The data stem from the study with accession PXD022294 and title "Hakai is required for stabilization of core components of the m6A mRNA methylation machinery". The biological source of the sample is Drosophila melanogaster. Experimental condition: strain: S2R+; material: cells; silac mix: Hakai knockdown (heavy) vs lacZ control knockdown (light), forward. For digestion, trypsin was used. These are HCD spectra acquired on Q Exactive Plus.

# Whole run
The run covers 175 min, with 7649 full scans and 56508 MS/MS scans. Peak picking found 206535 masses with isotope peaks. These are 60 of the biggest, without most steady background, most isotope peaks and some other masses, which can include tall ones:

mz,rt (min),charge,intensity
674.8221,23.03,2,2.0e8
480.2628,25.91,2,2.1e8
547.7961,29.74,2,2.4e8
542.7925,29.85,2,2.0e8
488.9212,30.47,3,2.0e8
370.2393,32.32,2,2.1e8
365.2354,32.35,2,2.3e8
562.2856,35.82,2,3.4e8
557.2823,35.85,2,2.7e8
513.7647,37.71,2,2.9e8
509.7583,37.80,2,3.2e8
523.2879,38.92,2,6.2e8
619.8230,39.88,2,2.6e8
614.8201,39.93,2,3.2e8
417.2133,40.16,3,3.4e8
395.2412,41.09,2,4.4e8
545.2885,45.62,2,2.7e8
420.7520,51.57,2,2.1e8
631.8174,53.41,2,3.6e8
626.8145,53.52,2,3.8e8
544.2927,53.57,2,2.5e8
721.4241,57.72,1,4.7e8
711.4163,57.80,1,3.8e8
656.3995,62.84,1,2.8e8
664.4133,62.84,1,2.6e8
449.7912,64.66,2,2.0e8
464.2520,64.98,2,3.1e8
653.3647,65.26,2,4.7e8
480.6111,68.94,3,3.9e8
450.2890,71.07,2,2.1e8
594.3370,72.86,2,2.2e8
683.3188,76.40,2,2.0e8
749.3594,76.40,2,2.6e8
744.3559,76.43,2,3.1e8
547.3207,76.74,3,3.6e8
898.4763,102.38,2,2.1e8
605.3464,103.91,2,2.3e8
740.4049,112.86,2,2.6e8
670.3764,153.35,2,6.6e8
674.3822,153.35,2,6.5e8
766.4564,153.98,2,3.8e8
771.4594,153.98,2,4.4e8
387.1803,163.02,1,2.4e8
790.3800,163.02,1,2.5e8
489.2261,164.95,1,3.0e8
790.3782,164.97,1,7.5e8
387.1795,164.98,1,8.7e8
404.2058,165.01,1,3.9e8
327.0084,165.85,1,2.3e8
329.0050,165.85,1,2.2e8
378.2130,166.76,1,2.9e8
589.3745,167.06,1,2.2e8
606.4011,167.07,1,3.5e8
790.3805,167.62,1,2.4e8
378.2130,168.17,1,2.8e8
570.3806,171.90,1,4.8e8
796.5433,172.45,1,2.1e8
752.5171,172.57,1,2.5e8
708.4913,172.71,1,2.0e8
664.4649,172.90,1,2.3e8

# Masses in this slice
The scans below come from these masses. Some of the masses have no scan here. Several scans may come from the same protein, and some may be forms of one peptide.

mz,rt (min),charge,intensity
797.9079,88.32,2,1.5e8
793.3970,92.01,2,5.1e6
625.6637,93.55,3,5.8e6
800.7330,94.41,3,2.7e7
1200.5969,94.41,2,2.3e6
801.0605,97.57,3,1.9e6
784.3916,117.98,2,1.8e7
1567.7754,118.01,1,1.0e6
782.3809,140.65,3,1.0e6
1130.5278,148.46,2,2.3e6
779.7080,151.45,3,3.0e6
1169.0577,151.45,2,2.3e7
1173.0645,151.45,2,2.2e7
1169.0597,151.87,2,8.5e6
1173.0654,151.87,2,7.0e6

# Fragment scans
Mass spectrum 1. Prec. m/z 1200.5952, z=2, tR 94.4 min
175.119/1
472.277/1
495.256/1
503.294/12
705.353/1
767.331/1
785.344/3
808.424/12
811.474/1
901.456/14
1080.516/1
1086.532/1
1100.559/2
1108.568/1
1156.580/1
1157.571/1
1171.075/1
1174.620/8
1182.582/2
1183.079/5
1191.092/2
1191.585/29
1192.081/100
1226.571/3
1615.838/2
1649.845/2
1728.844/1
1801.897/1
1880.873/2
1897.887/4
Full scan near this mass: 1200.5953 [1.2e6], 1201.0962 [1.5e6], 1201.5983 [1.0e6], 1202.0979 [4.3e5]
Identified fragments:
ion	m/z
y1	175.119
y4	503.294
y6	705.353
y10	1174.620
y14	1615.838
y14(2+)	808.424
y16	1801.897
y16(2+)	901.456
b8	785.344
b12	1226.571
b18	1897.887
b8-H2O	767.331
b18-NH3	1880.873
p-H2O(2+)	1191.585
p-NH3(2+)	1192.081
Peptide call: QIAGNDADVNLDALRESDLQSR
ID confidence: 90%
Source protein: Fimbrin (Fim, O61604)

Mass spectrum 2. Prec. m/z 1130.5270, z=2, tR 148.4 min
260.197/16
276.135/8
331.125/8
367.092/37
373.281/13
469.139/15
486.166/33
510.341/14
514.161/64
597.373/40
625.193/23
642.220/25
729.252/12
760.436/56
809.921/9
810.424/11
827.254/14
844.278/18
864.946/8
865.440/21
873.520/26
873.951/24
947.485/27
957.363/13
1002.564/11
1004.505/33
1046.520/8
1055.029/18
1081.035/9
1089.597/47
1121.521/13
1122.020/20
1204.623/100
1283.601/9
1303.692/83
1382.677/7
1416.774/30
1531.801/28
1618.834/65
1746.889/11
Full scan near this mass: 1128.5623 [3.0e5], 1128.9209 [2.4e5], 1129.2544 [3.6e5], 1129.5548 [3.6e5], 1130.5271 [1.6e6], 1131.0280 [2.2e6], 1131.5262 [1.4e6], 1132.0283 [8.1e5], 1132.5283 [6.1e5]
Identified fragments:
ion	m/z
y2	260.197
y3	373.281
y4	510.341
y5	597.373
y6	760.436
y7	873.520
y8	1002.564
y9	1089.597
y10	1204.623
y11	1303.692
y12	1416.774
y13	1531.801
y14	1618.834
y14(2+)	809.921
y15	1746.889
y15(2+)	873.951
y16(2+)	947.485
y17(2+)	1004.505
y18(2+)	1055.029
b3	367.092
b4	514.161
b5	642.220
b6	729.252
b7	844.278
b8	957.363
y15-H2O(2+)	864.946
y15-NH3(2+)	865.440
y18-NH3(2+)	1046.520
b5-NH3	625.193
b7-NH3	827.254
a4	486.166
p-H2O(2+)	1121.521
p-NH3(2+)	1122.020
int FQ	276.135
int QSD	331.125
y14(2+) 13C	810.424
Peptide call: C(triox)TNFQSDIVDSEIYSHLLK
ID confidence: 90%
Source protein: Fimbrin (Fim, O61604)

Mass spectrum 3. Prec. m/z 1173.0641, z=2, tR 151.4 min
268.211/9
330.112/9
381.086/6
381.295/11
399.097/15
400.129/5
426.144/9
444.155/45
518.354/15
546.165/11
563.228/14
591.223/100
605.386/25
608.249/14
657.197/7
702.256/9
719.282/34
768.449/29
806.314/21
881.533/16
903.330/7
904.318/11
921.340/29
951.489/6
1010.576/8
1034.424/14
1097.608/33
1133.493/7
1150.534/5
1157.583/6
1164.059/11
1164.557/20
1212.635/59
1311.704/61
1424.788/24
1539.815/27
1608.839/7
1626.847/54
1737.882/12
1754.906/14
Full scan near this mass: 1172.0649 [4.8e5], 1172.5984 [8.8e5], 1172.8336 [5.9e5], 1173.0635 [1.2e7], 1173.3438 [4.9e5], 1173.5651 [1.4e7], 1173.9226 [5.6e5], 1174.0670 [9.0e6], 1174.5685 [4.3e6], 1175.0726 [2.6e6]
Identified fragments:
ion	m/z
y2	268.211
y3	381.295
y4	518.354
y5	605.386
y6	768.449
y7	881.533
y8	1010.576
y9	1097.608
y10	1212.635
y11	1311.704
y12	1424.788
y13	1539.815
y14	1626.847
y15	1754.906
y16(2+)	951.489
b2	330.112
b3	444.155
b4	591.223
b5	719.282
b6	806.314
b7	921.340
b8	1034.424
b9	1133.493
y14-H2O	1608.839
y15-NH3	1737.882
b3-H2O	426.144
b5-NH3	702.256
b7-H2O	903.330
b7-NH3	904.318
a4	563.228
p-H2O(2+)	1164.059
p-NH3(2+)	1164.557
Peptide call: C(nem)TNFQSDIVDSEIYSHLLK(+8)
ID confidence: 99%
Source protein: Fimbrin (Fim, O61604)

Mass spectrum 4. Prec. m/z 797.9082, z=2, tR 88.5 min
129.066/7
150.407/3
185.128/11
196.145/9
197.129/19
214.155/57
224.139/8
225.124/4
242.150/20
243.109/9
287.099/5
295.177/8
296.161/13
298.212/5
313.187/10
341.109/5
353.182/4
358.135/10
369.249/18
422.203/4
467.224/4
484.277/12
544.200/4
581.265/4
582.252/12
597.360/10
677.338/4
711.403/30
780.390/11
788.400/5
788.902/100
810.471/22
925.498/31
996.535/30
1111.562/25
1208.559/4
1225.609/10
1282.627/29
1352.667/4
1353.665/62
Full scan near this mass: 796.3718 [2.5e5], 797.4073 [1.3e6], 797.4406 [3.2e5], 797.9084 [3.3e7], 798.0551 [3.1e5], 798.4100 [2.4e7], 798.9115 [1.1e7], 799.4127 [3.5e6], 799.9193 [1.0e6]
Compared with scan 1, the neutral mass is about 805.37 Da lighter. Moved by the same mass: that scan's y10 to 369.249 (y3 here), y14 to 810.471 (y7 here), y16 to 996.535 (y9 here).
Identified fragments:
ion	m/z
y1	185.128
y2	298.212
y3	369.249
y4	484.277
y5	597.360
y6	711.403
y7	810.471
y8	925.498
y9	996.535
y10	1111.562
y11	1225.609
y12	1282.627
y13	1353.665
y13(2+)	677.338
b2	242.150
b3	313.187
b2-H2O	224.139
b2-NH3	225.124
b3-H2O	295.177
b3-NH3	296.161
b4-NH3	353.182
b5-NH3	467.224
b6-H2O	581.265
b6-NH3	582.252
b12-H2O	1208.559
a2	214.155
p-H2O(2+)	788.902
int AG	129.066
int AGN	243.109
int GND	287.099
int AGND	358.135
Peptide call: QIAGNDADVNLDALR(+10)
ID confidence: 99%
Source protein: Fimbrin (Fim, O61604)

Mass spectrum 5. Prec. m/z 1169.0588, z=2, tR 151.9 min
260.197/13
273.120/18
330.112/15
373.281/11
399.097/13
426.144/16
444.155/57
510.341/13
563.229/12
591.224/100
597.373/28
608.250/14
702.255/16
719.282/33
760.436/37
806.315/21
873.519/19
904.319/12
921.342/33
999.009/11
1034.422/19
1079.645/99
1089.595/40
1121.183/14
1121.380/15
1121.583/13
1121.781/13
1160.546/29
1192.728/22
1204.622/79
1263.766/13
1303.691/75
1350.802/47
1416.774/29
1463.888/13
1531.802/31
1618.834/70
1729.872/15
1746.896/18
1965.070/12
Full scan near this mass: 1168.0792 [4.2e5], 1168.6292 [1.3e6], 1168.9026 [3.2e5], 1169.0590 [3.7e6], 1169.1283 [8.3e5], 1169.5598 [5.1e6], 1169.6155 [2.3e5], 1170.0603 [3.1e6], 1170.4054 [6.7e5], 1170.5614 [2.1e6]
Compared with scan 3, the neutral mass is about 8.01 Da lighter. Recurring here: scan 3's b2, b3, b4, b5, b6, b7 and b8. Shifted by that mass: that scan's y2 to 260.197, y3 to 373.281, y4 to 510.341, y5 to 597.373, y6 to 760.436.
Identified fragments:
ion	m/z
y2	260.197
y3	373.281
y4	510.341
y5	597.373
y6	760.436
y7	873.519
y9	1089.595
y10	1204.622
y11	1303.691
y12	1416.774
y13	1531.802
y14	1618.834
y15	1746.896
b2	330.112
b3	444.155
b4	591.224
b5	719.282
b6	806.315
b7	921.342
b8	1034.422
y15-NH3	1729.872
b3-H2O	426.144
b5-NH3	702.255
b7-NH3	904.319
a4	563.229
p-NH3(2+)	1160.546
Peptide call: C(nem)TNFQSDIVDSEIYSHLLK
ID confidence: 99%
Source protein: Fimbrin (Fim, O61604)

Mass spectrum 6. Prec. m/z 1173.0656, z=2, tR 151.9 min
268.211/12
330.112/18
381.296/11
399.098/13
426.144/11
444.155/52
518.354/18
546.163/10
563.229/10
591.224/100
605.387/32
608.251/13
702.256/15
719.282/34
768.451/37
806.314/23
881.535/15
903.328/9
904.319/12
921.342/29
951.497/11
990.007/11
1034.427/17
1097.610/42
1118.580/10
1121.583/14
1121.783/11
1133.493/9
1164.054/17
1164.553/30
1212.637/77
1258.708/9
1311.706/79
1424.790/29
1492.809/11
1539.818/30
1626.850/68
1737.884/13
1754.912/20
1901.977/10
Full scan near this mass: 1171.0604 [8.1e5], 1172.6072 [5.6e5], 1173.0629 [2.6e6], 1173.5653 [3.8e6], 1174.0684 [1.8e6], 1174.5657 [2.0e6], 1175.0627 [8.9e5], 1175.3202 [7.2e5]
The same precursor as scan 3 and at about the same time. The peaks in common include that scan's y9, y10, y11, y12, y13, y14, y15 and y16(2+).
Identified fragments:
ion	m/z
y2	268.211
y3	381.296
y4	518.354
y5	605.387
y6	768.451
y7	881.535
y9	1097.610
y10	1212.637
y11	1311.706
y12	1424.790
y13	1539.818
y14	1626.850
y15	1754.912
y16	1901.977
y16(2+)	951.497
b2	330.112
b3	444.155
b4	591.224
b5	719.282
b6	806.314
b7	921.342
b8	1034.427
b9	1133.493
y15-NH3	1737.884
b3-H2O	426.144
b5-NH3	702.256
b7-H2O	903.328
b7-NH3	904.319
a4	563.229
p-H2O(2+)	1164.054
p-NH3(2+)	1164.553
Peptide call: C(nem)TNFQSDIVDSEIYSHLLK(+8)
ID confidence: 99%
Source protein: Fimbrin (Fim, O61604)

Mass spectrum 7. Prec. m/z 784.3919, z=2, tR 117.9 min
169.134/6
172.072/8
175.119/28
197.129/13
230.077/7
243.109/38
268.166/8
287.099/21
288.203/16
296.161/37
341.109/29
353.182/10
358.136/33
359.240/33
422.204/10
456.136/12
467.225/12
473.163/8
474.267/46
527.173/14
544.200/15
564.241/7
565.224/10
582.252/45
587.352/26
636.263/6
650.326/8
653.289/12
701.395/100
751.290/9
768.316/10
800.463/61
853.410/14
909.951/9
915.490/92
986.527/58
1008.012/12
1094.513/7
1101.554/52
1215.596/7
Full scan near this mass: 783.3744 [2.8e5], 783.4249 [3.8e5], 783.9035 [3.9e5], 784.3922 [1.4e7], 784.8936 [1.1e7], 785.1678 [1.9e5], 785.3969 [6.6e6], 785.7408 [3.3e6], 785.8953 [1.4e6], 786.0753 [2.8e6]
Identified fragments:
ion	m/z
y1	175.119
y2	288.203
y3	359.240
y4	474.267
y5	587.352
y6	701.395
y7	800.463
y8	915.490
y9	986.527
y10	1101.554
y11	1215.596
b3	296.161
b4	353.182
b5	467.225
b6	582.252
b7	653.289
b8	768.316
b11	1094.513
b6-H2O	564.241
b6-NH3	565.224
b7-NH3	636.263
b8-NH3	751.290
a2	197.129
a3	268.166
int GN	172.072
int ND	230.077
int AGN	243.109
int GND	287.099
int AGND	358.136
Peptide call: (pyro)-QIAGNDADVNLDALR
ID confidence: 99%
Source protein: Fimbrin (Fim, O61604)

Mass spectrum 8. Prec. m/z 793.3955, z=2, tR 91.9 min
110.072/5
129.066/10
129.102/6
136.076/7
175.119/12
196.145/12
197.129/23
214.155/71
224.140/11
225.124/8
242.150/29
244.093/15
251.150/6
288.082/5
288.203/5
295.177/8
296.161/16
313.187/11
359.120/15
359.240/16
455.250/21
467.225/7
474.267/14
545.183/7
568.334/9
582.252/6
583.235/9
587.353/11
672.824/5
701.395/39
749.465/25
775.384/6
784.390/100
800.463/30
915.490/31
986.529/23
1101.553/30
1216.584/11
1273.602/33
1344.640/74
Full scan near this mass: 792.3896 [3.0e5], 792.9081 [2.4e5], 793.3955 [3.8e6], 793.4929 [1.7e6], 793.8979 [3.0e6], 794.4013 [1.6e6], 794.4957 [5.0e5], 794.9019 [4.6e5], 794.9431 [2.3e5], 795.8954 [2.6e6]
Against scan 4, the neutral mass is about 9.03 Da lighter. Recurring here: scan 4's b2 and b3. Shifted by that mass, divided by the ion's charge: scan 4's y11 to 1216.584, y12 to 1273.602, y13 to 1344.640, y13(2+) to 672.824.
Identified fragments:
ion	m/z
y1	175.119
y2	288.203
y3	359.240
y4	474.267
y5	587.353
y6	701.395
y7	800.463
y8	915.490
y9	986.529
y10	1101.553
y11	1216.584
y12	1273.602
y13	1344.640
y13(2+)	672.824
b2	242.150
b3	313.187
b2-H2O	224.140
b2-NH3	225.124
b3-H2O	295.177
b3-NH3	296.161
b5-H2O	467.225
b6-H2O	582.252
b6-NH3	583.235
a2	214.155
p-H2O(2+)	784.390
int AG	129.066
int AGN(deam)	244.093
int GN(deam)D	288.082
int AGN(deam)D	359.120
Peptide call: QIAGN(deam)DADVNLDALR
ID confidence: 99%
Source protein: Fimbrin (Fim, O61604)

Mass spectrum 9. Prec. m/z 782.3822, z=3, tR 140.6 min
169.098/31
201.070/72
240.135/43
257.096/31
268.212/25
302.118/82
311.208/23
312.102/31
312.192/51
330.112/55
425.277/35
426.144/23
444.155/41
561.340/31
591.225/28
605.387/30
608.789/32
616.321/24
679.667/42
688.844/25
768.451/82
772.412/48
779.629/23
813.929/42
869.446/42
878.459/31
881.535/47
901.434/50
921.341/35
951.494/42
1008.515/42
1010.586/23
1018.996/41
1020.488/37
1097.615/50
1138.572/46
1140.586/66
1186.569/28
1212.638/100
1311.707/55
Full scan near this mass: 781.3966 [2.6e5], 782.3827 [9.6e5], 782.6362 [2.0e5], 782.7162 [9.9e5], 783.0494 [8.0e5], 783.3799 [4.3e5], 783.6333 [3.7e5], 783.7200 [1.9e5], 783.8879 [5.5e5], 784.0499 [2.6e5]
Same neutral mass as scan 6, at another charge, but 11 min earlier. The peaks in common include that scan's y2, y5, y6, y7, y9, y10, y11 and y16(2+).
Identified fragments:
ion	m/z
y2	268.212
y5	605.387
y6	768.451
y7	881.535
y8	1010.586
y9	1097.615
y10	1212.638
y11	1311.707
y14(2+)	813.929
y16(2+)	951.494
y17(2+)	1008.515
b2	330.112
b3	444.155
b4	591.225
b7	921.341
y15-NH3(2+)	869.446
b2-H2O	312.102
b3-H2O	426.144
a1	201.070
a2	302.118
Peptide call: C(nem)TNFQSDIVDSEIYSHLLK(+8)
ID confidence: 99%
Source protein: Fimbrin (Fim, O61604)

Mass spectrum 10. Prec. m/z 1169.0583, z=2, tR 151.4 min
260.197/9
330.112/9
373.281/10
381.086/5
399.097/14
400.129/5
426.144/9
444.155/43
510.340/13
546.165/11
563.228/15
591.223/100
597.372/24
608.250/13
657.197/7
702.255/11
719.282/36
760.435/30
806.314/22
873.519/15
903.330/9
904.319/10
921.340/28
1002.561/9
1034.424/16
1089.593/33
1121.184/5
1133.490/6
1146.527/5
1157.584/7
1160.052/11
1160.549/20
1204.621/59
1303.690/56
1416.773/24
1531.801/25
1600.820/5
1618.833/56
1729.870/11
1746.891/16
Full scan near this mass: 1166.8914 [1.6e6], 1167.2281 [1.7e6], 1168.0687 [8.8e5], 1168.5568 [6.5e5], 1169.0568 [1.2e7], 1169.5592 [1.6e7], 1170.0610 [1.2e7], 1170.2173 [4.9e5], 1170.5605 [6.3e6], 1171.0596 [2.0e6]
The same precursor as scan 5 and at about the same time. Recurring here: that scan's y7, y9, y10, y11, y12, y13, y14 and y15.
Identified fragments:
ion	m/z
y2	260.197
y3	373.281
y4	510.340
y5	597.372
y6	760.435
y7	873.519
y8	1002.561
y9	1089.593
y10	1204.621
y11	1303.690
y12	1416.773
y13	1531.801
y14	1618.833
y15	1746.891
b2	330.112
b3	444.155
b4	591.223
b5	719.282
b6	806.314
b7	921.340
b8	1034.424
b9	1133.490
y14-H2O	1600.820
y15-NH3	1729.870
b3-H2O	426.144
b5-NH3	702.255
b7-H2O	903.330
b7-NH3	904.319
a4	563.228
p-H2O(2+)	1160.052
p-NH3(2+)	1160.549
Peptide call: C(nem)TNFQSDIVDSEIYSHLLK
ID confidence: 99%
Source protein: Fimbrin (Fim, O61604)

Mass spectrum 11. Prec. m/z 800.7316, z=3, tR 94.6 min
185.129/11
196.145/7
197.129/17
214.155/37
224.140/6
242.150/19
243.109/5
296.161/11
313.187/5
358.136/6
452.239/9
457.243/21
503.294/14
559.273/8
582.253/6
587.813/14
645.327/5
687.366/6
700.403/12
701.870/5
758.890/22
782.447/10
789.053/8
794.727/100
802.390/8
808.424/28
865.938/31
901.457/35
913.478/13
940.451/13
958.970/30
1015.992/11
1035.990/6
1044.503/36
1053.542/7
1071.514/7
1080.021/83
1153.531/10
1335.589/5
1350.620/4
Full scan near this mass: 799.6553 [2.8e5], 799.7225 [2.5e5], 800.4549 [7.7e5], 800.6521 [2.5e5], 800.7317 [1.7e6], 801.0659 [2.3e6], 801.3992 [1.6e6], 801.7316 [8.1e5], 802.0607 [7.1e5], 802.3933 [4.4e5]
Same neutral mass as scan 1, at another charge and at about the same time. The peaks in common include that scan's y4, y14(2+) and y16(2+).
Identified fragments:
ion	m/z
y4	503.294
y10(2+)	587.813
y11(2+)	645.327
y12(2+)	701.870
y13(2+)	758.890
y14(2+)	808.424
y15(2+)	865.938
y16(2+)	901.457
y17(2+)	958.970
y18(2+)	1015.992
y19(2+)	1044.503
y20(2+)	1080.021
b2	242.150
b3	313.187
y19-NH3(2+)	1035.990
y20-NH3(2+)	1071.514
b2-H2O	224.140
b3-NH3	296.161
b6-NH3	582.253
b18-H2O(2+)	940.451
a2	214.155
p-H2O(3+)	794.727
int IA	185.129
int AGN	243.109
int AGND	358.136
Peptide call: QIAGNDADVNLDALRESDLQSR
ID confidence: 99%
Source protein: Fimbrin (Fim, O61604)

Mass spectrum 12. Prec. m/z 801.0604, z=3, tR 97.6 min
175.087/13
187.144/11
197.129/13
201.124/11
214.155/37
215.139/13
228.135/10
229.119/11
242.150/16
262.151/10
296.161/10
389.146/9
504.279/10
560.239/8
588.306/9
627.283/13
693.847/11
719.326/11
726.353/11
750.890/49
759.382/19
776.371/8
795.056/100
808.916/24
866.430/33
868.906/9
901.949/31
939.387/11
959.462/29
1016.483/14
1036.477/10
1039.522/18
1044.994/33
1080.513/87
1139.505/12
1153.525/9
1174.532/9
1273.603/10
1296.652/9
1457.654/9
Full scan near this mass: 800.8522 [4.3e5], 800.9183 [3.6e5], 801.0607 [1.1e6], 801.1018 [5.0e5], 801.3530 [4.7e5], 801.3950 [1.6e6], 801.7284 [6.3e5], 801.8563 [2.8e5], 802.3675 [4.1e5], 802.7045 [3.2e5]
Against scan 1, the neutral mass is about 0.98 Da heavier. Shifted by that mass, divided by the ion's charge: that scan's y4 to 504.279, y14(2+) to 808.916, y16(2+) to 901.949.
Identified fragments:
ion	m/z
y2	262.151
y4	504.279
y10(2+)	588.306
y13(2+)	759.382
y14(2+)	808.916
y15(2+)	866.430
y16(2+)	901.949
y17(2+)	959.462
y18(2+)	1016.483
y19(2+)	1044.994
y20(2+)	1080.513
b2	242.150
y11-NH3	1273.603
y12-NH3(2+)	693.847
y19-NH3(2+)	1036.477
b3-NH3	296.161
a2	214.155
p-H2O(3+)	795.056
int LD-CO	201.124
int NL	228.135
int LD	229.119
Peptide call: QIAGNDADVNLDALRESDLQ(deam)SR
ID confidence: 95%
Source protein: Fimbrin (Fim, O61604)

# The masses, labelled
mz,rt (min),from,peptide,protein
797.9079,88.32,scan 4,QIAGNDADVNLDALR(+10),Fim
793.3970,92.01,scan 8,QIAGN(deam)DADVNLDALR,Fim
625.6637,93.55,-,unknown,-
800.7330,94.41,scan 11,QIAGNDADVNLDALRESDLQSR,Fim
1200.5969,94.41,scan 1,QIAGNDADVNLDALRESDLQSR,Fim
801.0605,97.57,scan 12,QIAGNDADVNLDALRESDLQ(deam)SR,Fim
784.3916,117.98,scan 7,(pyro)-QIAGNDADVNLDALR,Fim
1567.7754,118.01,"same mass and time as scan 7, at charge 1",(pyro)-QIAGNDADVNLDALR,Fim
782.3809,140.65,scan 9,C(nem)TNFQSDIVDSEIYSHLLK(+8),Fim
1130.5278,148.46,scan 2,C(triox)TNFQSDIVDSEIYSHLLK,Fim
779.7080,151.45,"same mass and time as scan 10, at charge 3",C(nem)TNFQSDIVDSEIYSHLLK,Fim
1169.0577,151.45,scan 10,C(nem)TNFQSDIVDSEIYSHLLK,Fim
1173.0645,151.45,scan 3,C(nem)TNFQSDIVDSEIYSHLLK(+8),Fim
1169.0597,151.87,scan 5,C(nem)TNFQSDIVDSEIYSHLLK,Fim
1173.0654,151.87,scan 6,C(nem)TNFQSDIVDSEIYSHLLK(+8),Fim

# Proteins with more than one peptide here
- Scans 1, 2, 3, 4, 5, 6, 7, 8, 9, 10, 11 and 12: 3 peptides of Fimbrin (Fim, O61604). These scans cover residues 292-332 of its 640 residues.